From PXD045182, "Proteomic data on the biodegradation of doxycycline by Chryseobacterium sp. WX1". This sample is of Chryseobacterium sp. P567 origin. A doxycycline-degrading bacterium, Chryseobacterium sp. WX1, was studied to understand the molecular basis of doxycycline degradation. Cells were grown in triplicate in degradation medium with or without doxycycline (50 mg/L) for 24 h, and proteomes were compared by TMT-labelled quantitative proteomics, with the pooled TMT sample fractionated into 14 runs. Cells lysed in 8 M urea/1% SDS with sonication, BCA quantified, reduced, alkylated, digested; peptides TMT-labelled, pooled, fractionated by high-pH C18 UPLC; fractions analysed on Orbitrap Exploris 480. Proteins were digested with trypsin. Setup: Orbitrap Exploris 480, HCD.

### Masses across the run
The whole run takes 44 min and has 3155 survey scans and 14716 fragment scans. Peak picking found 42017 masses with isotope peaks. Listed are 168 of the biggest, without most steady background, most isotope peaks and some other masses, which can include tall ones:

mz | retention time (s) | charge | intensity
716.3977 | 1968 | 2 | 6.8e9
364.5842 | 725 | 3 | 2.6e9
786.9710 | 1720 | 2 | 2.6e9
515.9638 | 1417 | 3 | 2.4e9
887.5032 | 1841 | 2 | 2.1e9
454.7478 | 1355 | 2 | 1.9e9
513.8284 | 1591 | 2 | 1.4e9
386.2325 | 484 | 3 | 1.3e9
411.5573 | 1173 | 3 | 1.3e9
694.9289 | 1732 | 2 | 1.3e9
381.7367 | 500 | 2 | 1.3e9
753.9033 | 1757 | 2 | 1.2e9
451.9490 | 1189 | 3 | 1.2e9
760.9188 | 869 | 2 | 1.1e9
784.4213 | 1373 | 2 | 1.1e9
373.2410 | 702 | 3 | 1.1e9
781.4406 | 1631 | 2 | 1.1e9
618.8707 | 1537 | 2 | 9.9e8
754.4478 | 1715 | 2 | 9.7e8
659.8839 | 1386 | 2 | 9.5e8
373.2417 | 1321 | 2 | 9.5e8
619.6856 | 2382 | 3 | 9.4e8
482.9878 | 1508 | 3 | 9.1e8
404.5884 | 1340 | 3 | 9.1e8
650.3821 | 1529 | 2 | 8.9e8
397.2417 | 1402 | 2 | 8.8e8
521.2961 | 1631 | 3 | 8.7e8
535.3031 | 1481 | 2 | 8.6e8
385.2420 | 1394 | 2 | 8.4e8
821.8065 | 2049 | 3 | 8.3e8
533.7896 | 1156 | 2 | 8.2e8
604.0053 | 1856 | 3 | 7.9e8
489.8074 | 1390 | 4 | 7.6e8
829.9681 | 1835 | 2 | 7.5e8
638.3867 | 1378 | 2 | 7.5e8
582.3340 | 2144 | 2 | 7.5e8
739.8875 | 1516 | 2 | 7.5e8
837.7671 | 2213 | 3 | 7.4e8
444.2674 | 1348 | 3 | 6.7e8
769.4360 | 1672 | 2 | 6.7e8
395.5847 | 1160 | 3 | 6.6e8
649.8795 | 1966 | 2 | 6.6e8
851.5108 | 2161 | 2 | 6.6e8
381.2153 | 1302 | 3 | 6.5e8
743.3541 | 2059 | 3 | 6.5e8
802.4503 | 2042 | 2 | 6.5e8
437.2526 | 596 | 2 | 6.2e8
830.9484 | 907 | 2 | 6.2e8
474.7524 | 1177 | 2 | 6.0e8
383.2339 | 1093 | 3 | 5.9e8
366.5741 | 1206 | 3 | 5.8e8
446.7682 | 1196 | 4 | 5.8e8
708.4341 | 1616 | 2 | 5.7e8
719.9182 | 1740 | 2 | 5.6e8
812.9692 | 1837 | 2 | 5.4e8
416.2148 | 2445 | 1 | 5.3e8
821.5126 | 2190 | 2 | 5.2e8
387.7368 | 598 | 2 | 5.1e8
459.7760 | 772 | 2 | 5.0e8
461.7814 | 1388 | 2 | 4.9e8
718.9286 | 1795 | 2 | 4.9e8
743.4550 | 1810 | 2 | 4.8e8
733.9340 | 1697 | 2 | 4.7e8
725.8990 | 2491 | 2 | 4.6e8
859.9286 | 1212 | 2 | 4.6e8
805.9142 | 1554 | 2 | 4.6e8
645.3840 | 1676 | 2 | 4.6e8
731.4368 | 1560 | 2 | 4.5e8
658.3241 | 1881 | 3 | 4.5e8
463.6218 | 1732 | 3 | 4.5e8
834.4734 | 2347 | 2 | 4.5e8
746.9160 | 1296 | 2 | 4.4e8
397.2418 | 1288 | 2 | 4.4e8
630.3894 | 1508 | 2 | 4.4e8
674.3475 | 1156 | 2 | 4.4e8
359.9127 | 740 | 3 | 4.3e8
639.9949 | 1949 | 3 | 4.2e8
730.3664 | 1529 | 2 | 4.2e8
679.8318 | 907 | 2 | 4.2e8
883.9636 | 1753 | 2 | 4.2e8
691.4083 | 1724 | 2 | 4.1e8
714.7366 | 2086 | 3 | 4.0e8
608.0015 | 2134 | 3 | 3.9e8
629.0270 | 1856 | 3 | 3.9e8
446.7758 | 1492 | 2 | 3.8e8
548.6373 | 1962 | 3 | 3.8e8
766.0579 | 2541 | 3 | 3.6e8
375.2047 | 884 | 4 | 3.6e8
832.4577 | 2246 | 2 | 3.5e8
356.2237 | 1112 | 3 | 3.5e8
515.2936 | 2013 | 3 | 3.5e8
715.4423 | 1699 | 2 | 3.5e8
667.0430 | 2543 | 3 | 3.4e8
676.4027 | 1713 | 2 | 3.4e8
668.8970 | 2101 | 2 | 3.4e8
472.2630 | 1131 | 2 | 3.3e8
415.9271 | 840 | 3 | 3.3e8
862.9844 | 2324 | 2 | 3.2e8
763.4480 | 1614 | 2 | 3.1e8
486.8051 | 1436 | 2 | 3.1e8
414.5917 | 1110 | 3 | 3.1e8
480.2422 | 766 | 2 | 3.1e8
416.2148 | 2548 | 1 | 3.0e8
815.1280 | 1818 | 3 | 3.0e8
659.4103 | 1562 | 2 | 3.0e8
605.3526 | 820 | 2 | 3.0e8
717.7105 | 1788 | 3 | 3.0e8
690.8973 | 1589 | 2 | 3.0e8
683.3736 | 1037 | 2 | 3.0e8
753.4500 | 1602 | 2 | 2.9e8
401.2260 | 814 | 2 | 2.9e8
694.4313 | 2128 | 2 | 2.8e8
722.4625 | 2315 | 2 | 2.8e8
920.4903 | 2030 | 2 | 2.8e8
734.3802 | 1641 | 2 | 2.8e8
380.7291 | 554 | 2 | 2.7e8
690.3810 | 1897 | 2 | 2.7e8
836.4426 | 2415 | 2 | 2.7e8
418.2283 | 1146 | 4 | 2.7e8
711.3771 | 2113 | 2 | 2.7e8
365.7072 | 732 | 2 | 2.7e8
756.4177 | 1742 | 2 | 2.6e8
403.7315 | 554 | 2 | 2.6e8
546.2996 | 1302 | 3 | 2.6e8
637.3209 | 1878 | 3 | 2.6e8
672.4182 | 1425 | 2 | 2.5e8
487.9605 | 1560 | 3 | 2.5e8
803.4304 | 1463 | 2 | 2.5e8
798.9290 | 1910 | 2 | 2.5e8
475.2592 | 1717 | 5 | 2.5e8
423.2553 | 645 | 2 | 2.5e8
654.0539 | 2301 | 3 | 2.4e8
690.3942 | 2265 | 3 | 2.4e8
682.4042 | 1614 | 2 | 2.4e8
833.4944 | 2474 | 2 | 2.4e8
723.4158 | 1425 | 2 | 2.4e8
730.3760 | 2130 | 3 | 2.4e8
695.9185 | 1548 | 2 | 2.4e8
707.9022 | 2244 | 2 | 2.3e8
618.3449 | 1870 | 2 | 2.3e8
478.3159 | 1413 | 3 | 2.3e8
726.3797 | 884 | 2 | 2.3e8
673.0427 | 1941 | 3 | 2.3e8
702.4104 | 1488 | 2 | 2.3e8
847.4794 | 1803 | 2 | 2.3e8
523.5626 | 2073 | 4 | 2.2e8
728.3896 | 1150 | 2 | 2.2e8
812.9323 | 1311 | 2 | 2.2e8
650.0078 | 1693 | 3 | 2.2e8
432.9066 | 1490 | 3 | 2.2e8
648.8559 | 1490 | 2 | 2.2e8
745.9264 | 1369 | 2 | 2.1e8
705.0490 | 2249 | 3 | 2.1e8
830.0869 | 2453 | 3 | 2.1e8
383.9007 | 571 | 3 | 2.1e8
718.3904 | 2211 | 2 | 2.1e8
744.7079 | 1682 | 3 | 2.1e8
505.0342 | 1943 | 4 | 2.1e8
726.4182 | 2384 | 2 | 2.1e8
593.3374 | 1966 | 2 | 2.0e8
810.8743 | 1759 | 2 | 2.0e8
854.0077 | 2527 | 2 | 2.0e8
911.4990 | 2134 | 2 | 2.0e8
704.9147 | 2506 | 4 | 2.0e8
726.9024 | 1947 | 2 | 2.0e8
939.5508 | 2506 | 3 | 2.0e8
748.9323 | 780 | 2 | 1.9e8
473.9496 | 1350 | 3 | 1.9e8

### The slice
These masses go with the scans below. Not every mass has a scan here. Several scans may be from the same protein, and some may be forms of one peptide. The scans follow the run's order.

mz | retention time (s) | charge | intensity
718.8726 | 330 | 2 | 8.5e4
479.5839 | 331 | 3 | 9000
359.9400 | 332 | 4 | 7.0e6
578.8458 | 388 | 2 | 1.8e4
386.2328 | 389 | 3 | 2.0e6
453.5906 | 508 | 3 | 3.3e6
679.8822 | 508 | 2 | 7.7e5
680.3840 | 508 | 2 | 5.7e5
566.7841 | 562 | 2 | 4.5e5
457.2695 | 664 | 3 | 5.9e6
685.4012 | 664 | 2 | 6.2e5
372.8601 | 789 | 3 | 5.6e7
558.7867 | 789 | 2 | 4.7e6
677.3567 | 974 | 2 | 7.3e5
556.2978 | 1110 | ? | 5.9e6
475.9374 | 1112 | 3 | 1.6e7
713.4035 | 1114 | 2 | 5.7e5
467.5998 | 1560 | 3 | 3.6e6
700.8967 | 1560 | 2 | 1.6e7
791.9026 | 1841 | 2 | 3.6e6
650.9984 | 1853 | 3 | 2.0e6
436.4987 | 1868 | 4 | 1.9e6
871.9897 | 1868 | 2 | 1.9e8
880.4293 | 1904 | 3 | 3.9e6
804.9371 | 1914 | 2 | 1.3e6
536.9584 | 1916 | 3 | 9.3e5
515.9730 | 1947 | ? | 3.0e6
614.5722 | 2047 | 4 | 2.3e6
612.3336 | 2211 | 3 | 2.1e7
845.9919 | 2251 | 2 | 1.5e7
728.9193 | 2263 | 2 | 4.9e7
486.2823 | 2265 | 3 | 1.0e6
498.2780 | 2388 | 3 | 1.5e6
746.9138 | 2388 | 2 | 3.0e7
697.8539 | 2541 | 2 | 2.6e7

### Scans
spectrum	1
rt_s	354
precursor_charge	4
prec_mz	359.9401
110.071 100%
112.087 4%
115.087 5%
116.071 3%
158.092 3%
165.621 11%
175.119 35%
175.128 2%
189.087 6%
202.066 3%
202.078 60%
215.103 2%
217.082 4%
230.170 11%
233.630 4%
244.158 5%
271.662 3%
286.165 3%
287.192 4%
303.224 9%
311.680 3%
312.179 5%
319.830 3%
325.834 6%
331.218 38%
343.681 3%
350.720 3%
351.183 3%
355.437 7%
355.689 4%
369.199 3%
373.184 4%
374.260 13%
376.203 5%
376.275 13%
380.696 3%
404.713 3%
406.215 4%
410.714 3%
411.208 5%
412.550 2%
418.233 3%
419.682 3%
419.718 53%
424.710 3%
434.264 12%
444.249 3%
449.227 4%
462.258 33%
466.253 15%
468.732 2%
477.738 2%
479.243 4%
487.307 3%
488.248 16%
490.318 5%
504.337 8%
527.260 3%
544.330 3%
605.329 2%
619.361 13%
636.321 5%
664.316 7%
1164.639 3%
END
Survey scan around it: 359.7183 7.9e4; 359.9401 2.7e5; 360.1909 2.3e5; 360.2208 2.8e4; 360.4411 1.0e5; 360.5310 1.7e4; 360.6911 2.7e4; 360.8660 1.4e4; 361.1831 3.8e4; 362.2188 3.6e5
What it could be:
#1 (tmt)-TMHSERPGHR - 0.99
Annotation: 110.071 is imm. H | 112.087 is imm. R-NH3 | 158.092 is y(1)-NH3 | 175.119 is y(1) | 189.087 is internal SE-CO | 217.082 is internal SE | 230.170 is intact tag | 233.630 is y(4)^2+ | 303.224 is a(1) | 311.680 is y(5)^2+ | 312.179 is y(2) | 325.834 is y(8)^3+ | 331.218 is b(1) | 343.681 is b(4)^2+ | 355.437 is parent-H2O^4+ | 355.689 is parent-H2O^4+ iso1 | 369.199 is y(3) | 373.184 is internal SER | 376.203 is y(6)^2+ | 410.714 is y(7)-H2O^2+ | 411.208 is y(7)-NH3^2+ | 419.718 is y(7)^2+ | 434.264 is a(2) | 444.249 is b(2)-H2O | 449.227 is y(4)-NH3 | 462.258 is b(2) | 466.253 is y(4) | 477.738 is b(6)-NH3^2+ | 479.243 is y(8)-H2O^2+ | 488.248 is y(8)^2+ | 605.329 is y(5)-NH3

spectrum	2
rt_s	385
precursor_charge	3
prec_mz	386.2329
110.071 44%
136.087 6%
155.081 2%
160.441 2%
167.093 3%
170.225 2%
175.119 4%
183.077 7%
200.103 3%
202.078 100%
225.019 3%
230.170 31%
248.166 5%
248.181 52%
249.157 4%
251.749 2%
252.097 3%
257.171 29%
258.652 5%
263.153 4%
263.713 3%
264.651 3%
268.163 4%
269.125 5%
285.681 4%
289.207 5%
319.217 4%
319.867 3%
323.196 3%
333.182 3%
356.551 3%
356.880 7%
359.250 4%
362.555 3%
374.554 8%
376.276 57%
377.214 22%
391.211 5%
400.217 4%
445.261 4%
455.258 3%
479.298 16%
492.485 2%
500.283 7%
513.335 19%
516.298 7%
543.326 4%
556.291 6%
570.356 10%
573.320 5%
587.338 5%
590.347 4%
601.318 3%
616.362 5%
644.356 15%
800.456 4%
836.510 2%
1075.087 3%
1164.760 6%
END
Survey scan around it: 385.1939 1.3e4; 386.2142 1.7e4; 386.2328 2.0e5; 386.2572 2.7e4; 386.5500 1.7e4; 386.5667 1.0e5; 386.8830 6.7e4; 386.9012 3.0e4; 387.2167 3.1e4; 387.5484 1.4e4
What it could be:
#1 (tmt)-AQSAGHK(tmt) - 0.85
Annotation: 110.071 is imm. H | 230.170 is intact tag | 257.171 is y(2)^2+ | 285.681 is y(3)^2+ | 359.250 is y(1)-NH3 | 376.276 is y(1) | 391.211 is b(6)^2+ | 513.335 is y(2) | 516.298 is b(3) | 570.356 is y(3) | 587.338 is b(4) | 616.362 is a(5) | 644.356 is b(5)

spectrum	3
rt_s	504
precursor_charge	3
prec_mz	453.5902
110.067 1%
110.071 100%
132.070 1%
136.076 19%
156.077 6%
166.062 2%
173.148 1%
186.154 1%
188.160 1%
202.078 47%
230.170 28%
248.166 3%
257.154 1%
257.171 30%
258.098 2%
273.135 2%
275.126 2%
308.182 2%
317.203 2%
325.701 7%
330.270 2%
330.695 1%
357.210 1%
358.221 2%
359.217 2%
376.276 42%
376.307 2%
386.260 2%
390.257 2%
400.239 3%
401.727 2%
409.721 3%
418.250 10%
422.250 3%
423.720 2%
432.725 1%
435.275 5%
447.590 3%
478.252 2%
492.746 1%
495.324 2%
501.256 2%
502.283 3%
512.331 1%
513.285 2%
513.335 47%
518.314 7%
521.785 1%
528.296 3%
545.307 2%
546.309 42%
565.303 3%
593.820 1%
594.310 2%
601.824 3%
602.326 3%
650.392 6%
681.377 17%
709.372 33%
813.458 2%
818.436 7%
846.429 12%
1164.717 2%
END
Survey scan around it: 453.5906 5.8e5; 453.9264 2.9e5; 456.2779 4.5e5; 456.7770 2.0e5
What it could be:
#1 (tmt)-STQYHHK(tmt) - 0.99
Annotation: 110.071 is imm. H | 136.076 is imm. Y | 230.170 is intact tag | 257.171 is y(2)^2+ | 275.126 is internal HH | 317.203 is b(1) | 325.701 is y(3)^2+ | 376.276 is y(1) | 390.257 is a(2) | 400.239 is b(2)-H2O | 418.250 is b(2) | 423.720 is b(5)^2+ | 447.590 is parent-H2O^3+ | 495.324 is y(2)-H2O | 513.335 is y(2) | 518.314 is a(3) | 521.785 is y(6)^2+ | 528.296 is b(3)-H2O | 546.309 is b(3) | 650.392 is y(3) | 681.377 is a(4) | 709.372 is b(4) | 813.458 is y(4) | 818.436 is a(5) | 846.429 is b(5)

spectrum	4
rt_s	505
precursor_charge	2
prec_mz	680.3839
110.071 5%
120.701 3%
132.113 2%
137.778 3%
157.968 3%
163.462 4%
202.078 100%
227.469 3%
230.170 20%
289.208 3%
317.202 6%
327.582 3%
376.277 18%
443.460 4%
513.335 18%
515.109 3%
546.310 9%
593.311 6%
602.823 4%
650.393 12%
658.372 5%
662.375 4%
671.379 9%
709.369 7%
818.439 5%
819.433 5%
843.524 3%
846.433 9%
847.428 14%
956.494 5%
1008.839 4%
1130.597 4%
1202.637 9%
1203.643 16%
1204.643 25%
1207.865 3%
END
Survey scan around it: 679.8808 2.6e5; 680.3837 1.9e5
What it could be:
#1 (tmt)-STQYHHK(tmt) at M+1 - 0.98
Annotation: 110.071 is imm. H | 230.170 is intact tag | 289.208 is a(1) | 317.202 is b(1) | 376.277 is y(1) | 513.335 is y(2) | 546.310 is b(3) | 650.393 is y(3) | 709.369 is b(4) | 818.439 is a(5) | 846.433 is b(5)

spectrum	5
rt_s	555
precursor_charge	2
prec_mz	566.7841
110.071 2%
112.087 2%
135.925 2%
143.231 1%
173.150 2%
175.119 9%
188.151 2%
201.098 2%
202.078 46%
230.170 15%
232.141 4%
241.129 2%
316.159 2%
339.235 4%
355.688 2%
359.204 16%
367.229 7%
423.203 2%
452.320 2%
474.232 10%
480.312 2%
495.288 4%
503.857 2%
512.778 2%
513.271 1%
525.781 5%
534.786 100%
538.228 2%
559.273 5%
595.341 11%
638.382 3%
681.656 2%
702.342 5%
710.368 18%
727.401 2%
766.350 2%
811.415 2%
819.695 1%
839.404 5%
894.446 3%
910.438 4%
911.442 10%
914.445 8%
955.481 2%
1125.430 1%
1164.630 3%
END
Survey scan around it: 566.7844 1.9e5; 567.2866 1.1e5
What it could be:
#1 (tmt)-HIDDTM(ox)R - 0.99
Annotation: 110.071 is imm. H | 112.087 is imm. R-NH3 | 175.119 is y(1) | 230.170 is intact tag | 339.235 is a(1) | 355.688 is b(4)^2+ | 359.204 is y(3)-CH4SO | 367.229 is b(1) | 423.203 is y(3) | 452.320 is a(2) | 474.232 is y(4)-CH4SO | 480.312 is b(2) | 534.786 is parent-CH4SO^2+ | 538.228 is y(4) | 595.341 is b(3) | 702.342 is y(6)-CH4SO | 710.368 is b(4) | 811.415 is b(5)

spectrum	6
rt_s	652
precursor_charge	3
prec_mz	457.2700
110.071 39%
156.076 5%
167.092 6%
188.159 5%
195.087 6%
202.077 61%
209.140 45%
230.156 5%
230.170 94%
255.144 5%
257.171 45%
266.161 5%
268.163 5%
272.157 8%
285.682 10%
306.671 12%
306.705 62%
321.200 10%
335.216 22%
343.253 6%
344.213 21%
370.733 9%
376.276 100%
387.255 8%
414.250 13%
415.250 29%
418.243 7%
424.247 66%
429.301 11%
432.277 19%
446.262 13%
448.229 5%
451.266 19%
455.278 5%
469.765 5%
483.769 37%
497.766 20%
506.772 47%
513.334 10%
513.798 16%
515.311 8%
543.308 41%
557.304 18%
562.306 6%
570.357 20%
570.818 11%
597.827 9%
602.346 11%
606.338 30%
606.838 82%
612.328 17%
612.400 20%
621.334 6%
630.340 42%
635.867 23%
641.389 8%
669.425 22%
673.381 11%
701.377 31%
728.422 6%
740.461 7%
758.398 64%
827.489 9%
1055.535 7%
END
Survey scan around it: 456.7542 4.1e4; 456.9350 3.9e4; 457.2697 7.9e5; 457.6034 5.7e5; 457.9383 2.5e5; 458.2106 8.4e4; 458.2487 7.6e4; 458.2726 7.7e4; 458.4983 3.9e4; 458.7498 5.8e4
What it could be:
#1 (tmt)-NAQSAGHK(tmt)V - 0.99
Annotation: 110.071 is imm. H | 230.170 is intact tag | 306.705 is y(3)^2+ | 335.216 is y(4)^2+ | 344.213 is b(1) | 370.733 is y(5)^2+ | 387.255 is a(2) | 414.250 is y(6)^2+ | 415.250 is b(2) | 448.229 is b(7)^2+ | 451.266 is parent-H2O^3+ | 469.765 is y(7)-NH3^2+ | 513.798 is y(8)^2+ | 515.311 is a(3) | 543.308 is b(3) | 602.346 is a(4) | 612.328 is b(4)-H2O | 612.400 is y(3) | 630.340 is b(4) | 669.425 is y(4) | 673.381 is a(5) | 701.377 is b(5) | 740.461 is y(5) | 758.398 is b(6) | 827.489 is y(6)

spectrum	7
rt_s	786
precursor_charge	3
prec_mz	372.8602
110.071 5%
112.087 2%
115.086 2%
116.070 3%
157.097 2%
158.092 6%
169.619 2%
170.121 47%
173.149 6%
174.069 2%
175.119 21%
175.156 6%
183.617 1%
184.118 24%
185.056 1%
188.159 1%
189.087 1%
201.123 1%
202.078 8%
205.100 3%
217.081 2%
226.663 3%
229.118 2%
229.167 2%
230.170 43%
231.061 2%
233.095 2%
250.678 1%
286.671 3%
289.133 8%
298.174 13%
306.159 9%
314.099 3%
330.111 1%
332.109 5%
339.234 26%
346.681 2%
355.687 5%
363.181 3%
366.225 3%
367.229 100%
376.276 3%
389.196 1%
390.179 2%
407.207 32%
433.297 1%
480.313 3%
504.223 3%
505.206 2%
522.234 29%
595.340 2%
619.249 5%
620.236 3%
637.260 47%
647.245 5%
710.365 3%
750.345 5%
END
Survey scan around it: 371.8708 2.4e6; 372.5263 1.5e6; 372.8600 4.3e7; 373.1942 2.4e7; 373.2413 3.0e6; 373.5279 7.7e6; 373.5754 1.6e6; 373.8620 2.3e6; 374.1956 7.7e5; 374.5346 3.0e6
Against scan 5, the neutral mass is about 15.99 Da lighter. The peaks in common include scan 5's b(1), b(2), b(3), b(4), b(4)^2+ and y(1). Moved by the same mass: scan 5's y(3) to 407.207, y(4) to 522.234.
What it could be:
#1 (tmt)-HIDDTMR - 0.99
Annotation: 110.071 is imm. H | 112.087 is imm. R-NH3 | 158.092 is y(1)-NH3 | 175.119 is y(1) | 184.118 is b(1)^2+ | 189.087 is internal DT-CO | 201.123 is internal ID-CO | 205.100 is internal TM-CO | 217.081 is internal DT | 229.118 is internal ID | 230.170 is intact tag | 231.061 is internal DD | 233.095 is internal TM | 289.133 is y(2)-NH3 | 298.174 is b(3)^2+ | 306.159 is y(2) | 314.099 is internal DDT-H2O | 332.109 is internal DDT | 339.234 is a(1) | 346.681 is b(4)-H2O^2+ | 355.687 is b(4)^2+ | 367.229 is b(1) | 389.196 is y(3)-H2O | 390.179 is y(3)-NH3 | 407.207 is y(3) | 480.313 is b(2) | 504.223 is y(4)-H2O | 505.206 is y(4)-NH3 | 522.234 is y(4) | 595.340 is b(3) | 619.249 is y(5)-H2O | 620.236 is y(5)-NH3 | 637.260 is y(5) | 710.365 is b(4) | 750.345 is y(6)

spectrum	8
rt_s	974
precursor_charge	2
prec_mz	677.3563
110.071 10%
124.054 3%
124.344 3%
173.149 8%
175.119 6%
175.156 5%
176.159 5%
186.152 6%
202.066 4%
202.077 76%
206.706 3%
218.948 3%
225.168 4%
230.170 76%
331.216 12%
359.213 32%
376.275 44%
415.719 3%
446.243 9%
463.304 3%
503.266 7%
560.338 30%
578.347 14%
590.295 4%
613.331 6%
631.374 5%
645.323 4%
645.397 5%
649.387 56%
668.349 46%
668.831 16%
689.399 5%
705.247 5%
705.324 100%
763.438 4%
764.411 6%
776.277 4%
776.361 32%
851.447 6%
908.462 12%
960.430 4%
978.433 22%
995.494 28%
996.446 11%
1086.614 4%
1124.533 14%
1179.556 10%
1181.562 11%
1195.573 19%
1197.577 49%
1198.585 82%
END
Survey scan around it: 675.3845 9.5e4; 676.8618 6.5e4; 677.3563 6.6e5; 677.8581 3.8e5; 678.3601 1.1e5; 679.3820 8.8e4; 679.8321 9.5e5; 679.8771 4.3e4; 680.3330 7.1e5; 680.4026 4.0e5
What it could be:
#1 (tmt)-ESGSDAW(ox)K(tmt) - 0.90
Annotation: 230.170 is intact tag | 331.216 is a(1) | 359.213 is b(1) | 376.275 is y(1) | 446.243 is b(2) | 503.266 is b(3) | 560.338 is y(2)-H2O | 578.347 is y(2) | 590.295 is b(4) | 631.374 is y(3)-H2O | 649.387 is y(3) | 668.349 is parent-H2O^2+ | 668.831 is parent-NH3^2+ | 705.324 is b(5) | 764.411 is y(4) | 776.361 is b(6) | 851.447 is y(5) | 908.462 is y(6) | 960.430 is b(7)-H2O | 978.433 is b(7) | 995.494 is y(7)

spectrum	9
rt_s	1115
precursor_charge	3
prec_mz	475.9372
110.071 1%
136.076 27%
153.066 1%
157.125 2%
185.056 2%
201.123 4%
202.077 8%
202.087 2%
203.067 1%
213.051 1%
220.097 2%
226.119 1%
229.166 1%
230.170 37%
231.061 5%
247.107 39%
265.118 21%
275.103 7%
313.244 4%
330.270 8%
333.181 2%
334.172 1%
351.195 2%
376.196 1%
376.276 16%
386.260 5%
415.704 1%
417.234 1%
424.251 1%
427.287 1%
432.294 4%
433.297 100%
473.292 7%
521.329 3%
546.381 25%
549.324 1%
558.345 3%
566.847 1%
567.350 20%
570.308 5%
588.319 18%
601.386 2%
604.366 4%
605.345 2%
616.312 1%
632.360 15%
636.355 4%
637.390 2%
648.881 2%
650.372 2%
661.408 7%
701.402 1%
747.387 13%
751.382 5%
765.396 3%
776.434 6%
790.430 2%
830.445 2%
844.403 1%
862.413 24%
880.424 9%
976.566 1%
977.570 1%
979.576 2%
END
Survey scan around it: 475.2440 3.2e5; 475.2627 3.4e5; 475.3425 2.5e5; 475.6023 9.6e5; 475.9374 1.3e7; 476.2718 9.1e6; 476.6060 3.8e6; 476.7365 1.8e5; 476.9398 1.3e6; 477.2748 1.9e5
What it could be:
#1 EYK(tmt)DDLGK(tmt) - 0.99
Annotation: 136.076 is imm. Y | 203.067 is internal DD-CO | 230.170 is intact tag | 231.061 is internal DD | 265.118 is a(2) | 275.103 is b(2)-H2O | 376.276 is y(1) | 433.297 is y(2) | 473.292 is internal K(tmt)D | 521.329 is internal YK(tmt) | 546.381 is y(3) | 558.345 is y(6)-H2O^2+ | 567.350 is y(6)^2+ | 588.319 is internal K(tmt)DD | 632.360 is b(3)-H2O | 636.355 is internal YK(tmt)D | 648.881 is y(7)^2+ | 650.372 is b(3) | 661.408 is y(4) | 701.402 is internal K(tmt)DDL | 747.387 is b(4)-H2O | 751.382 is internal YK(tmt)DD | 765.396 is b(4) | 776.434 is y(5) | 862.413 is b(5)-H2O | 880.424 is b(5)

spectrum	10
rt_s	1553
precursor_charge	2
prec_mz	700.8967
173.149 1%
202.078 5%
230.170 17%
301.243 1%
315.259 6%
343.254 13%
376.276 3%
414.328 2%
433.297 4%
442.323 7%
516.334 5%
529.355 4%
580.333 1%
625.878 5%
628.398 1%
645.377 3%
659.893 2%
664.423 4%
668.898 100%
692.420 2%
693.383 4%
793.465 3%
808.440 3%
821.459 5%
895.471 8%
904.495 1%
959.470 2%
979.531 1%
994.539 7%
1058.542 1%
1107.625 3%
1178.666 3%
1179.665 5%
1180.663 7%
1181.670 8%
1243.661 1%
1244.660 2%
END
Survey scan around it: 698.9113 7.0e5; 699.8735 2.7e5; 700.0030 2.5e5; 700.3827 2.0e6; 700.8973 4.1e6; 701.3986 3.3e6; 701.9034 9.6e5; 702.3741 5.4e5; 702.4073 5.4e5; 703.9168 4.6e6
What it could be:
#1 (tmt)-LVSYEM(ox)GK(tmt) - 0.99
Annotation: 230.170 is intact tag | 315.259 is a(1) | 343.254 is b(1) | 376.276 is y(1) | 414.328 is a(2) | 433.297 is y(2) | 442.323 is b(2) | 516.334 is y(3)-CH4SO | 529.355 is b(3) | 580.333 is y(3) | 645.377 is y(4)-CH4SO | 664.423 is a(4) | 668.898 is parent-CH4SO^2+ | 692.420 is b(4) | 793.465 is a(5) | 808.440 is y(5)-CH4SO | 821.459 is b(5) | 895.471 is y(6)-CH4SO | 904.495 is b(6)-CH4SO | 959.470 is y(6) | 994.539 is y(7)-CH4SO | 1058.542 is y(7)

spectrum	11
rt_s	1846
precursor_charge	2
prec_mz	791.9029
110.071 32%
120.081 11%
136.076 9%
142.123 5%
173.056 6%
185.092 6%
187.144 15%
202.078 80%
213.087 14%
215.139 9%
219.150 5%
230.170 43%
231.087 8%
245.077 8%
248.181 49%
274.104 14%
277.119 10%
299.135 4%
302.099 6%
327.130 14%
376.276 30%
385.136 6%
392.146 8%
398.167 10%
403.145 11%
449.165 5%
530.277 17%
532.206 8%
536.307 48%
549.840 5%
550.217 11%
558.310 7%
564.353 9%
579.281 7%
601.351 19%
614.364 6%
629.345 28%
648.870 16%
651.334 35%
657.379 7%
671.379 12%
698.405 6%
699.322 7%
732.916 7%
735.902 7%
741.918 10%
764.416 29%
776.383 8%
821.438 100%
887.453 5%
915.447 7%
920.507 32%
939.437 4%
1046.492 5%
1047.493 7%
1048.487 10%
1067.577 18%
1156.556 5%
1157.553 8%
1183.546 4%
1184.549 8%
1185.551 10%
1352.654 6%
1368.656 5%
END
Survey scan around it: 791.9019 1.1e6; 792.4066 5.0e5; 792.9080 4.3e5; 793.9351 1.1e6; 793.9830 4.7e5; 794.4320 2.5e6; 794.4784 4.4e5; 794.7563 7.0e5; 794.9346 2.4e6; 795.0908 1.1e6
What it could be:
#1 ITGDEFVGLDC(cam)K(tmt) - 0.99
Annotation: 120.081 is imm. F | 187.144 is a(2) | 215.139 is b(2) | 230.170 is intact tag | 274.104 is internal TGD | 302.099 is internal GDE | 376.276 is y(1) | 392.146 is internal DEF | 403.145 is internal TGDE | 449.165 is internal GDEF | 536.307 is y(2) | 651.334 is y(3) | 764.416 is y(4) | 821.438 is y(5) | 920.507 is y(6) | 1047.493 is b(10) | 1067.577 is y(7) | 1368.656 is y(10)

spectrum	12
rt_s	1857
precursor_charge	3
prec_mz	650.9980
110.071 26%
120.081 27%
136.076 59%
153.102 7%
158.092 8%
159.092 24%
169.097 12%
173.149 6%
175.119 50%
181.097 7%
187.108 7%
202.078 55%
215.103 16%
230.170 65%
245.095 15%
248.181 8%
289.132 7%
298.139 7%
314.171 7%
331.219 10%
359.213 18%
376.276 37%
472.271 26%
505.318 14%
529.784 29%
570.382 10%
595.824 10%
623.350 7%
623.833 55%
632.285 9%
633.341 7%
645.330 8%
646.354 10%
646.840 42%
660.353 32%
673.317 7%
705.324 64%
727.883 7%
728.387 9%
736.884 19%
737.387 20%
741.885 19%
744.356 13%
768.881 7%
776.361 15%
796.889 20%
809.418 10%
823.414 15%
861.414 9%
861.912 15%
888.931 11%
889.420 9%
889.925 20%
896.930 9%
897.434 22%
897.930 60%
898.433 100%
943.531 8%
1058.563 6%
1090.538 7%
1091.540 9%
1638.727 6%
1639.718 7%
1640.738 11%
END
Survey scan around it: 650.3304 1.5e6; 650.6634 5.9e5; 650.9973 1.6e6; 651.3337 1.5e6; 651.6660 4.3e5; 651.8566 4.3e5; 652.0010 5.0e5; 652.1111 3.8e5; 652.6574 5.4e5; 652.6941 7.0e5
Compared with scan 8, this peptide measures about 597.27 Da heavier. The peaks in common include that scan's b(1), b(5) and b(6).
What it could be:
#1 (tmt)-ESGSDAWK(tmt)YYMR - 0.99
Annotation: 136.076 is imm. Y | 158.092 is y(1)-NH3 | 159.092 is imm. W | 175.119 is y(1) | 230.170 is intact tag | 289.132 is y(2)-NH3 | 331.219 is a(1) | 359.213 is b(1) | 623.833 is y(7)^2+ | 632.285 is y(4) | 660.353 is b(8)^2+ | 705.324 is b(5) | 741.885 is b(9)^2+ | 776.361 is b(6) | 796.889 is y(11)^2+ | 823.414 is b(10)^2+ | 888.931 is b(11)^2+

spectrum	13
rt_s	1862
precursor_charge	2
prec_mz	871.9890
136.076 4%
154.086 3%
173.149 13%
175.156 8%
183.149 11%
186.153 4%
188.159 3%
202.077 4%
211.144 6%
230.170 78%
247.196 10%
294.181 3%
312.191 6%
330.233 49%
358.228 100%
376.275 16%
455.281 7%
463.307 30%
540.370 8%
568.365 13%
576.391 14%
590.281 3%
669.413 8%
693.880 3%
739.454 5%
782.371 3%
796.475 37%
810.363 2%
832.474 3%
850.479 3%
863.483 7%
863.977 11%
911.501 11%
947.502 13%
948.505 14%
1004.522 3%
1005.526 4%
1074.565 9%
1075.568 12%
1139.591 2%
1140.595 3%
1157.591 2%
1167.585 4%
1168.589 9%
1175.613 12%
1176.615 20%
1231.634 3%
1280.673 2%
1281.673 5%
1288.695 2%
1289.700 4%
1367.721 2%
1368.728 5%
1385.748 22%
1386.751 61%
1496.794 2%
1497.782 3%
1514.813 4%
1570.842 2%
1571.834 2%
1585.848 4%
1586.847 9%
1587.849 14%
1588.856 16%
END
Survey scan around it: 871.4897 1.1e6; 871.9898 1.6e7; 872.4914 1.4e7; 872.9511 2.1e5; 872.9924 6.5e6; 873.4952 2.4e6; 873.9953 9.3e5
What it could be:
#1 (tmt)-QPITYDGYISK(tmt) - 0.99
Annotation: 136.076 is imm. Y | 183.149 is internal PI-CO | 211.144 is internal PI | 230.170 is intact tag | 294.181 is internal PIT-H2O | 312.191 is internal PIT | 330.233 is a(1) | 358.228 is b(1) | 376.275 is y(1) | 455.281 is b(2) | 463.307 is y(2) | 540.370 is a(3) | 568.365 is b(3) | 576.391 is y(3) | 590.281 is internal PITYD | 669.413 is b(4) | 739.454 is y(4) | 796.475 is y(5) | 832.474 is b(5) | 863.483 is parent-NH3^2+ | 863.977 is parent-NH3^2+ iso1 | 911.501 is y(6) | 947.502 is b(6) | 948.505 is b(6) iso1 | 1004.522 is b(7) | 1005.526 is b(7) iso1 | 1074.565 is y(7) | 1139.591 is a(8) | 1140.595 is a(8) iso1 | 1157.591 is y(8)-H2O | 1167.585 is b(8) | 1175.613 is y(8) | 1280.673 is b(9) | 1288.695 is y(9) | 1368.728 is y(10)-NH3 | 1385.748 is y(10)

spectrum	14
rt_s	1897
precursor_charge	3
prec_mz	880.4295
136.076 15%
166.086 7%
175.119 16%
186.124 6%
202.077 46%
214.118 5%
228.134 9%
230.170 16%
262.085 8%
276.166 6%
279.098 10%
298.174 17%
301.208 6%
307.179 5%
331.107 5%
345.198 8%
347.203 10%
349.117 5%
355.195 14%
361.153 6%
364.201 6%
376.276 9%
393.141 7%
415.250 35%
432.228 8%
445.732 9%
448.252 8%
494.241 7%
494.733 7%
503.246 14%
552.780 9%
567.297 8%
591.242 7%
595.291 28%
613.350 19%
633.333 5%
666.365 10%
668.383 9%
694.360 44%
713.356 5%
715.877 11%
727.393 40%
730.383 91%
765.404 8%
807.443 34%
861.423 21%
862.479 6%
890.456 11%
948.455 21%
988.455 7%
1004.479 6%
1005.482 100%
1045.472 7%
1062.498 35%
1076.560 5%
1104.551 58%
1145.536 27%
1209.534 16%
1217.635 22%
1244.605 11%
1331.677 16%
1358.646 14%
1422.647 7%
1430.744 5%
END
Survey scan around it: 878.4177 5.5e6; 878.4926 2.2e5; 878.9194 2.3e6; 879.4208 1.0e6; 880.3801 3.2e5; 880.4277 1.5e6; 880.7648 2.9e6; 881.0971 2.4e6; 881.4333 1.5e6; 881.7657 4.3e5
What it could be:
#1 (tmt)-ANPTNYDVINVM(ox)NSMPNATATR - 0.99
Annotation: 136.076 is imm. Y | 175.119 is y(1) | 186.124 is internal NV-CO | 214.118 is internal NV | 228.134 is internal IN | 230.170 is intact tag | 262.085 is internal M(ox)N | 276.166 is y(2) | 279.098 is internal YD | 301.208 is b(1) | 331.107 is internal M(ox)NS-H2O | 347.203 is y(3) | 349.117 is internal M(ox)NS | 361.153 is internal NVM(ox) | 393.141 is internal NYD | 415.250 is b(2) | 448.252 is y(4) | 591.242 is internal PTNYD | 613.350 is b(4) | 633.333 is y(6) | 713.356 is y(7)-NH3 | 727.393 is b(5) | 730.383 is y(7) | 861.423 is y(8) | 890.456 is b(6) | 948.455 is y(9) | 988.455 is b(7)-NH3 | 1005.482 is b(7) | 1045.472 is y(10)-NH3 | 1062.498 is y(10) | 1076.560 is a(8) | 1104.551 is b(8) | 1145.536 is y(11)-CH4SO | 1209.534 is y(11) | 1217.635 is b(9) | 1244.605 is y(12)-CH4SO | 1331.677 is b(10) | 1358.646 is y(13)-CH4SO | 1422.647 is y(13) | 1430.744 is b(11)

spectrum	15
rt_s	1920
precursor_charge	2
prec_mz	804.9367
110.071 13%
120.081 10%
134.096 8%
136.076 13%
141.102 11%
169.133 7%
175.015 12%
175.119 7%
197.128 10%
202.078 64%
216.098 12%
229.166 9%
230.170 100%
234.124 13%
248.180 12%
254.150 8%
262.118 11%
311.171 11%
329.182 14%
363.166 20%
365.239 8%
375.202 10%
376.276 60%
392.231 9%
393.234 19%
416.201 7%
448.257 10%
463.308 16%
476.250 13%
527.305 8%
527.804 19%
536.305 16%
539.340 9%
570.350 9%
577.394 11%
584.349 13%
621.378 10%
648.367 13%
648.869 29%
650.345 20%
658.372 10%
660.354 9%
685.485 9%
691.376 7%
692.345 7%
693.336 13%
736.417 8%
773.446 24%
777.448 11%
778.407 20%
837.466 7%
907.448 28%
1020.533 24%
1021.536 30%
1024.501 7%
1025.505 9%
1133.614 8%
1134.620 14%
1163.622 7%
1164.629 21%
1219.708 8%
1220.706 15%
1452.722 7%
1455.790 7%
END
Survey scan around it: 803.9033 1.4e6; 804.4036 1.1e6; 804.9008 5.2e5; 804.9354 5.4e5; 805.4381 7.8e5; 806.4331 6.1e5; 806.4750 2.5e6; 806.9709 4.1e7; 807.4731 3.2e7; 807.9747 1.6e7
What it could be:
#1 ITNFLLEQNC(cam)K(tmt) - 0.99
Annotation: 120.081 is imm. F | 197.128 is b(2)-H2O | 230.170 is intact tag | 311.171 is b(3)-H2O | 329.182 is b(3) | 363.166 is internal TNF | 375.202 is internal NFL | 376.276 is y(1) | 448.257 is a(4) | 476.250 is b(4) | 536.305 is y(2) | 650.345 is y(3) | 778.407 is y(4) | 907.448 is y(5) | 1020.533 is y(6) | 1021.536 is y(6) iso1 | 1133.614 is y(7)

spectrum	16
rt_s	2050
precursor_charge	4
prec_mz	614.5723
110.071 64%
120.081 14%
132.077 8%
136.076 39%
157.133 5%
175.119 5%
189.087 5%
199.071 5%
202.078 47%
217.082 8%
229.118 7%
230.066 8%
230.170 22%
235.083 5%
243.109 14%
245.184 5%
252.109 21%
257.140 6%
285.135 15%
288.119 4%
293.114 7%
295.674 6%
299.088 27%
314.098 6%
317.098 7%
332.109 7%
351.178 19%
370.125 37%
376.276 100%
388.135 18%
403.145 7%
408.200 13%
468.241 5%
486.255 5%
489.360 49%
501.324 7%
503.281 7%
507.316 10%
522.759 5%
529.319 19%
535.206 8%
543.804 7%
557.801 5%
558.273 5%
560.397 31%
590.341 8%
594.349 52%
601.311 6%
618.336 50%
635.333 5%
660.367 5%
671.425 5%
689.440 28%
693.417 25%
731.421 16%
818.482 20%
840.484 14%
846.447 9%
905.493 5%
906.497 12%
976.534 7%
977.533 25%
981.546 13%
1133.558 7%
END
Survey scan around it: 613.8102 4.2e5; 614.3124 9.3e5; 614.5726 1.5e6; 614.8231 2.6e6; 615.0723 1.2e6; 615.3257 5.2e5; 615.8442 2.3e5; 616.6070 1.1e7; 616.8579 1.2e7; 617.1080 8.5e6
What it could be:
#1 NHVGPLIDTDAVNQYEEAIK(tmt) - 0.99
Annotation: 110.071 is imm. H | 136.076 is imm. Y | 189.087 is internal DT-CO | 199.071 is internal DT-H2O | 217.082 is internal DT | 229.118 is internal ID | 230.170 is intact tag | 235.083 is b(2)-NH3 | 243.109 is internal NQ | 245.184 is y(2)^2+ | 252.109 is b(2) | 288.119 is internal TDA | 293.114 is internal YE | 314.098 is internal DTD-H2O | 332.109 is internal DTD | 351.178 is b(3) | 376.276 is y(1) | 403.145 is internal DTDA | 408.200 is b(4) | 489.360 is y(2) | 522.759 is b(10)-H2O^2+ | 558.273 is b(11)-H2O^2+ | 560.397 is y(3) | 590.341 is a(6) | 601.311 is b(6)-NH3 | 618.336 is b(6) | 671.425 is y(4)-H2O | 689.440 is y(4) | 731.421 is b(7) | 818.482 is y(5) | 846.447 is b(8) | 981.546 is y(6) | 1133.558 is b(11)

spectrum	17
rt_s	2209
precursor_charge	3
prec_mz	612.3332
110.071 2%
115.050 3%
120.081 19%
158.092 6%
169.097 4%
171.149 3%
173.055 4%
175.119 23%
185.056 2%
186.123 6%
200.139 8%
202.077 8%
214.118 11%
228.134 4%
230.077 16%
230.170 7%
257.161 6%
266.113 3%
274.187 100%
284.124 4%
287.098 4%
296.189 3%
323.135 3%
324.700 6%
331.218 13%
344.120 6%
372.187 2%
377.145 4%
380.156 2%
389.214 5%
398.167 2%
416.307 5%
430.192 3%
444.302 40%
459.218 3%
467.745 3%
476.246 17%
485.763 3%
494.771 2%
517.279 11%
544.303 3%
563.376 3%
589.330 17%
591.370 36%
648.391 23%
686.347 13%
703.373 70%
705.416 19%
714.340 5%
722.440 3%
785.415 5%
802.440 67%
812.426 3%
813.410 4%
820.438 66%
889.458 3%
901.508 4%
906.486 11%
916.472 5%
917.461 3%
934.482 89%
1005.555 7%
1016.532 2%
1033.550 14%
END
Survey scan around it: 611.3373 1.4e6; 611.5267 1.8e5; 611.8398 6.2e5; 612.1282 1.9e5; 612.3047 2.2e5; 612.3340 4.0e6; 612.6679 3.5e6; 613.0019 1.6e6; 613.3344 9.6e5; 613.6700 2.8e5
What it could be:
#1 (tmt)-TIFGGDNVVNLSDVR - 0.99
Annotation: 115.050 is internal GG | 120.081 is imm. F | 158.092 is y(1)-NH3 | 173.055 is internal GD | 175.119 is y(1) | 186.123 is internal NV-CO | 200.139 is internal NL-CO | 214.118 is internal NV | 228.134 is internal NL | 230.077 is internal DN | 230.170 is intact tag | 257.161 is y(2)-NH3 | 274.187 is y(2) | 287.098 is internal GDN | 331.218 is b(1) | 344.120 is internal GGDN | 372.187 is y(3)-NH3 | 377.145 is internal FGGD | 389.214 is y(3) | 416.307 is a(2) | 430.192 is internal NLSD | 444.302 is b(2) | 459.218 is y(4)-NH3 | 476.246 is y(4) | 563.376 is a(3) | 589.330 is y(5) | 591.370 is b(3) | 648.391 is b(4) | 686.347 is y(6)-NH3 | 703.373 is y(6) | 705.416 is b(5) | 785.415 is y(7)-NH3 | 802.440 is y(7) | 820.438 is b(6) | 901.508 is y(8) | 906.486 is a(7) | 916.472 is b(7)-H2O | 917.461 is b(7)-NH3 | 934.482 is b(7) | 1005.555 is a(8) | 1016.532 is b(8)-NH3 | 1033.550 is b(8)

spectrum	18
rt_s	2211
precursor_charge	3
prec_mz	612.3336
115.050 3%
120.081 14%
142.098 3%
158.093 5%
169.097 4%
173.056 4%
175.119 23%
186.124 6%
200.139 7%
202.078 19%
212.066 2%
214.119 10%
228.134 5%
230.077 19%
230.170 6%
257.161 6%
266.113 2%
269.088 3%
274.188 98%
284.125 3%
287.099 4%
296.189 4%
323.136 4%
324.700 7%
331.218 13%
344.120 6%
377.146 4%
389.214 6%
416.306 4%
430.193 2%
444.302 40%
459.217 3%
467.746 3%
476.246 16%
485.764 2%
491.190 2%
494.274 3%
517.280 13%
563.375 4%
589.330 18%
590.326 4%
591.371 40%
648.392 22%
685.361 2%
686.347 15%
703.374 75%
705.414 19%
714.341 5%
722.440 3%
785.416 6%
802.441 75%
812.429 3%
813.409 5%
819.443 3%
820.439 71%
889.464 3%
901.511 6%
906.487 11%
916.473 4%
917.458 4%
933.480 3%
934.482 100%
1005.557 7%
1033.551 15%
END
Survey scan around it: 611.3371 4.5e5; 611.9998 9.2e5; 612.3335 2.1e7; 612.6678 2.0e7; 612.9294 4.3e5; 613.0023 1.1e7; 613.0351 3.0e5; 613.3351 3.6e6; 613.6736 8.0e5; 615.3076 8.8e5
The same precursor as scan 17 and at about the same time. Shared peaks include that scan's y(1), y(2), y(3), y(4), y(5), y(6), y(7) and y(8).
What it could be:
#1 (tmt)-TIFGGDNVVNLSDVR - 0.99
Annotation: 115.050 is internal GG | 120.081 is imm. F | 158.093 is y(1)-NH3 | 173.056 is internal GD | 175.119 is y(1) | 186.124 is internal NV-CO | 200.139 is internal NL-CO | 214.119 is internal NV | 228.134 is internal NL | 230.077 is internal DN | 230.170 is intact tag | 257.161 is y(2)-NH3 | 274.188 is y(2) | 287.099 is internal GDN | 331.218 is b(1) | 344.120 is internal GGDN | 377.146 is internal FGGD | 389.214 is y(3) | 416.306 is a(2) | 430.193 is internal NLSD | 444.302 is b(2) | 459.217 is y(4)-NH3 | 476.246 is y(4) | 563.375 is a(3) | 589.330 is y(5) | 591.371 is b(3) | 648.392 is b(4) | 685.361 is y(6)-H2O | 686.347 is y(6)-NH3 | 703.374 is y(6) | 705.414 is b(5) | 785.416 is y(7)-NH3 | 802.441 is y(7) | 820.439 is b(6) | 901.511 is y(8) | 906.487 is a(7) | 916.473 is b(7)-H2O | 917.458 is b(7)-NH3 | 934.482 is b(7) | 1005.557 is a(8) | 1033.551 is b(8)

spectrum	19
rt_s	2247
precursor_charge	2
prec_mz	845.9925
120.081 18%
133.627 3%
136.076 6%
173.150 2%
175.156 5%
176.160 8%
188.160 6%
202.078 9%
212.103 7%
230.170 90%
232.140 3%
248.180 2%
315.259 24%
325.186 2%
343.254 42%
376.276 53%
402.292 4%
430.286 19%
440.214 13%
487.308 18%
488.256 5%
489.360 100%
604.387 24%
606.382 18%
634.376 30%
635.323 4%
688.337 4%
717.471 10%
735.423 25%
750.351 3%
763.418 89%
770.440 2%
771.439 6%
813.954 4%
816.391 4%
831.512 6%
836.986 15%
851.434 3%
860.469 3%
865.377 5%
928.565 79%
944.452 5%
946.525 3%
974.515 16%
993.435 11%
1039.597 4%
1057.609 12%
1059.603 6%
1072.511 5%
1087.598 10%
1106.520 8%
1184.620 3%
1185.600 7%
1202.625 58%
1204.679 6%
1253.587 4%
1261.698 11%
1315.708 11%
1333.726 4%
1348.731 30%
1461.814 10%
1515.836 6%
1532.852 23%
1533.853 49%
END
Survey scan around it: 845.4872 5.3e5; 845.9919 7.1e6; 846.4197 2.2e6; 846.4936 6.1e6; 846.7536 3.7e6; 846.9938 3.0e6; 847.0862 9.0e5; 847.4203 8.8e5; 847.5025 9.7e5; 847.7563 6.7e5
What it could be:
#1 (tmt)-LSGFEPNIDIK(tmt) - 0.99
Annotation: 120.081 is imm. F | 212.103 is internal PN | 230.170 is intact tag | 315.259 is a(1) | 325.186 is internal PNI | 343.254 is b(1) | 376.276 is y(1) | 402.292 is a(2) | 430.286 is b(2) | 440.214 is internal PNID | 487.308 is b(3) | 489.360 is y(2) | 604.387 is y(3) | 606.382 is a(4) | 634.376 is b(4) | 717.471 is y(4) | 735.423 is a(5) | 763.418 is b(5) | 831.512 is y(5) | 836.986 is parent-H2O^2+ | 860.469 is b(6) | 928.565 is y(6) | 946.525 is a(7) | 974.515 is b(7) | 1039.597 is y(7)-H2O | 1057.609 is y(7) | 1059.603 is a(8) | 1087.598 is b(8) | 1184.620 is b(9)-H2O | 1185.600 is b(9)-NH3 | 1202.625 is b(9) | 1204.679 is y(8) | 1261.698 is y(9) | 1315.708 is b(10) | 1348.731 is y(10)

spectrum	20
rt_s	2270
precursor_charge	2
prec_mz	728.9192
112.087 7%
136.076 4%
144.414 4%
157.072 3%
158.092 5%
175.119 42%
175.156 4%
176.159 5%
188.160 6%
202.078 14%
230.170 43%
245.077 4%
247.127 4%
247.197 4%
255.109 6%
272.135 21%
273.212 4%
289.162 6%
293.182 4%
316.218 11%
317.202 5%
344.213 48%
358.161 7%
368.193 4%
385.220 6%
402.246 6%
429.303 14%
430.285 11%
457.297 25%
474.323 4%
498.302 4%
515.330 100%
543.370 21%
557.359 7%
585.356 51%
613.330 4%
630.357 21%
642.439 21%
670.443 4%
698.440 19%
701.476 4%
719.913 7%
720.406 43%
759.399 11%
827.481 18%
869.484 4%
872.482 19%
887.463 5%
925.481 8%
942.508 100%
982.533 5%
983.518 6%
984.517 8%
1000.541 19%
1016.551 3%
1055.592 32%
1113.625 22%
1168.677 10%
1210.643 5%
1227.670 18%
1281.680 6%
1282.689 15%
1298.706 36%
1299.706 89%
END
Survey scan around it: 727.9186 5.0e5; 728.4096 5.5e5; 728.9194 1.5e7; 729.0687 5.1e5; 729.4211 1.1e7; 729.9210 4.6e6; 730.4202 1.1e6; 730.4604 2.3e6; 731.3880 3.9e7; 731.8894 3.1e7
What it could be:
#1 (tmt)-NLQIEDLLNR - 0.99
Annotation: 112.087 is imm. R-NH3 | 158.092 is y(1)-NH3 | 175.119 is y(1) | 230.170 is intact tag | 245.077 is internal ED | 272.135 is y(2)-NH3 | 289.162 is y(2) | 316.218 is a(1) | 344.213 is b(1) | 358.161 is internal IED | 385.220 is y(3)-NH3 | 402.246 is y(3) | 429.303 is a(2) | 457.297 is b(2) | 498.302 is y(4)-NH3 | 515.330 is y(4) | 557.359 is a(3) | 585.356 is b(3) | 613.330 is y(5)-NH3 | 630.357 is y(5) | 670.443 is a(4) | 698.440 is b(4) | 719.913 is parent-H2O^2+ | 720.406 is parent-NH3^2+ | 759.399 is y(6) | 827.481 is b(5) | 872.482 is y(7) | 925.481 is b(6)-NH3 | 942.508 is b(6) | 982.533 is y(8)-H2O | 983.518 is y(8)-NH3 | 984.517 is y(8)-NH3 iso1 | 1000.541 is y(8) | 1055.592 is b(7) | 1113.625 is y(9) | 1168.677 is b(8)

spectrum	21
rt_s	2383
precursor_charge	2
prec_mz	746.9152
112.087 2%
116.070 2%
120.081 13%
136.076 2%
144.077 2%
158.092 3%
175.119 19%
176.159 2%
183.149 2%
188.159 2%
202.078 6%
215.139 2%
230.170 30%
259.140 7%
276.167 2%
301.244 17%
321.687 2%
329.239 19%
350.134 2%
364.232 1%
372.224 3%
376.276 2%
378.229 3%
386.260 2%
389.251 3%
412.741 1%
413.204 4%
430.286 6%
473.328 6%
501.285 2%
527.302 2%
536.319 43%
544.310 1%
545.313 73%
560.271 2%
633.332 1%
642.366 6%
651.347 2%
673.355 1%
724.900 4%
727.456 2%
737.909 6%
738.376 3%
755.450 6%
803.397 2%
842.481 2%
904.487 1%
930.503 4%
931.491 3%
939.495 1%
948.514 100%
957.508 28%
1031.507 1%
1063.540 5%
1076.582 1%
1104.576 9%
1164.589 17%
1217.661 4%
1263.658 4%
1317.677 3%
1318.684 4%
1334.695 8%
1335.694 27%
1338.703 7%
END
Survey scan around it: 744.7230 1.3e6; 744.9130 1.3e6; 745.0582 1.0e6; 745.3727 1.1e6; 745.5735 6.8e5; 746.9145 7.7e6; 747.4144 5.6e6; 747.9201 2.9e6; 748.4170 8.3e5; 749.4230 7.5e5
What it could be:
#1 (tmt)-VTDPISDFLTR - 0.99
Annotation: 112.087 is imm. R-NH3 | 120.081 is imm. F | 158.092 is y(1)-NH3 | 175.119 is y(1) | 215.139 is internal LT | 230.170 is intact tag | 259.140 is y(2)-NH3 | 276.167 is y(2) | 301.244 is a(1) | 329.239 is b(1) | 350.134 is internal SDF | 372.224 is y(3)-NH3 | 389.251 is y(3) | 413.204 is internal DPIS | 430.286 is b(2) | 527.302 is b(3)-H2O | 536.319 is y(4) | 545.313 is b(3) | 560.271 is internal PISDF | 633.332 is y(5)-H2O | 642.366 is b(4) | 651.347 is y(5) | 673.355 is internal PISDFL | 727.456 is a(5) | 737.909 is parent-H2O^2+ | 738.376 is y(6) | 755.450 is b(5) | 842.481 is b(6) | 930.503 is y(8)-H2O | 931.491 is y(8)-NH3 | 939.495 is b(7)-H2O | 948.514 is y(8) | 957.508 is b(7) | 1063.540 is y(9) | 1076.582 is a(8) | 1104.576 is b(8) | 1164.589 is y(10) | 1217.661 is b(9)

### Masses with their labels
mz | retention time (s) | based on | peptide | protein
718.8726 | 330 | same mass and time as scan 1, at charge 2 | (tmt)-TMHSERPGHR | aldehyde dehydrogenase (NAD(+)) (A0A411DTN4)
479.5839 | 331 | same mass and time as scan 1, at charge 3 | (tmt)-TMHSERPGHR | aldehyde dehydrogenase (NAD(+)) (A0A411DTN4)
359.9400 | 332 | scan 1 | (tmt)-TMHSERPGHR | aldehyde dehydrogenase (NAD(+)) (A0A411DTN4)
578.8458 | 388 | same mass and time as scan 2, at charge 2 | (tmt)-AQSAGHK(tmt) | rpsH
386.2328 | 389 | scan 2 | (tmt)-AQSAGHK(tmt) | rpsH
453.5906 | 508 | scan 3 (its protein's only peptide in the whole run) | (tmt)-STQYHHK(tmt) | Uncharacterized protein (A0A411DM77) (rests on one peptide)
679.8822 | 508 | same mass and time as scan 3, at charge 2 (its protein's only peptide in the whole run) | (tmt)-STQYHHK(tmt) | Uncharacterized protein (A0A411DM77) (rests on one peptide)
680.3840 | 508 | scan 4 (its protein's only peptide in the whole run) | (tmt)-STQYHHK(tmt) at M+1 | Uncharacterized protein (A0A411DM77) (rests on one peptide)
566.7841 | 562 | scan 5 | (tmt)-HIDDTM(ox)R | nadB
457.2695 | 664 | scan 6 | (tmt)-NAQSAGHK(tmt)V | rpsH
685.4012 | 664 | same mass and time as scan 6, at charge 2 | (tmt)-NAQSAGHK(tmt)V | rpsH
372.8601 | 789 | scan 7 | (tmt)-HIDDTMR | nadB
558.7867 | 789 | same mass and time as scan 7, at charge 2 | (tmt)-HIDDTMR | nadB
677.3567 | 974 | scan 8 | (tmt)-ESGSDAW(ox)K(tmt) | aldehyde dehydrogenase (NAD(+)) (A0A411DTN4)
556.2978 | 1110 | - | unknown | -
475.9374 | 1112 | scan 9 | EYK(tmt)DDLGK(tmt) | aldehyde dehydrogenase (NAD(+)) (A0A411DTN4)
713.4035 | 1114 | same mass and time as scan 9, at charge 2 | EYK(tmt)DDLGK(tmt) | aldehyde dehydrogenase (NAD(+)) (A0A411DTN4)
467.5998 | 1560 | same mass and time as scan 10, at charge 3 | (tmt)-LVSYEM(ox)GK(tmt) | aldehyde dehydrogenase (NAD(+)) (A0A411DTN4)
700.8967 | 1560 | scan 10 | (tmt)-LVSYEM(ox)GK(tmt) | aldehyde dehydrogenase (NAD(+)) (A0A411DTN4)
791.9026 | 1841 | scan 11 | ITGDEFVGLDC(cam)K(tmt) | nadB
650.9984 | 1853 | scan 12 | (tmt)-ESGSDAWK(tmt)YYMR | aldehyde dehydrogenase (NAD(+)) (A0A411DTN4)
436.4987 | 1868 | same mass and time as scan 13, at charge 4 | (tmt)-QPITYDGYISK(tmt) | DUF4251 domain-containing protein (A0A411DP49)
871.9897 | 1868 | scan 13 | (tmt)-QPITYDGYISK(tmt) | DUF4251 domain-containing protein (A0A411DP49)
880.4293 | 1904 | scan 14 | (tmt)-ANPTNYDVINVM(ox)NSMPNATATR | DUF4251 domain-containing protein (A0A411DP49)
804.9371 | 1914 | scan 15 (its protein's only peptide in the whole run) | ITNFLLEQNC(cam)K(tmt) | murI (rests on one peptide)
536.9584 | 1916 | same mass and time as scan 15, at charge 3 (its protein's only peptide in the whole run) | ITNFLLEQNC(cam)K(tmt) | murI (rests on one peptide)
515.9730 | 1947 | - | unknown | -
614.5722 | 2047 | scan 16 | NHVGPLIDTDAVNQYEEAIK(tmt) | aldehyde dehydrogenase (NAD(+)) (A0A411DTN4)
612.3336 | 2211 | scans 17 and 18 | (tmt)-TIFGGDNVVNLSDVR | Polysaccharide biosynthesis protein (A0A411DJQ9)
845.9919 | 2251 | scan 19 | (tmt)-LSGFEPNIDIK(tmt) | Polysaccharide biosynthesis protein (A0A411DJQ9)
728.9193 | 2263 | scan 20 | (tmt)-NLQIEDLLNR | Polysaccharide biosynthesis protein (A0A411DJQ9)
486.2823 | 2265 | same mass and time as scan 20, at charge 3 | (tmt)-NLQIEDLLNR | Polysaccharide biosynthesis protein (A0A411DJQ9)
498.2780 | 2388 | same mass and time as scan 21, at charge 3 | (tmt)-VTDPISDFLTR | rpsH
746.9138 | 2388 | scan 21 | (tmt)-VTDPISDFLTR | rpsH
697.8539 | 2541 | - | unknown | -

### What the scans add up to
- Scans 1, 8, 9, 10, 12 and 16: 6 peptides of aldehyde dehydrogenase (NAD(+)) (EU348_22115, A0A411DTN4, Chryseobacterium indologenes). These scans cover residues 96-111, 141-150, 340-359 and 483-494 of its 516 residues.
- Scans 2, 6 and 21: 3 peptides of Small ribosomal subunit protein uS8 (rpsH, A0A1Z3W7J0, Chryseobacterium indologenes). These scans cover residues 2-12 and 15-23 of its 132 residues.
- Scans 5, 7 and 11: 2 peptides of L-aspartate oxidase (nadB, A0A411DR77, Chryseobacterium indologenes). These scans cover residues 65-71 and 302-313 of its 523 residues.
- Scans 13 and 14: 2 peptides of DUF4251 domain-containing protein (EU348_13425, A0A411DP49, Chryseobacterium indologenes). These scans cover residues 47-68 and 162-172 of its 182 residues.
- Scans 17, 18, 19 and 20: 3 peptides of Polysaccharide biosynthesis protein (EU348_05115, A0A411DJQ9, Chryseobacterium indologenes). These scans cover residues 8-22, 278-287 and 546-556 of its 642 residues.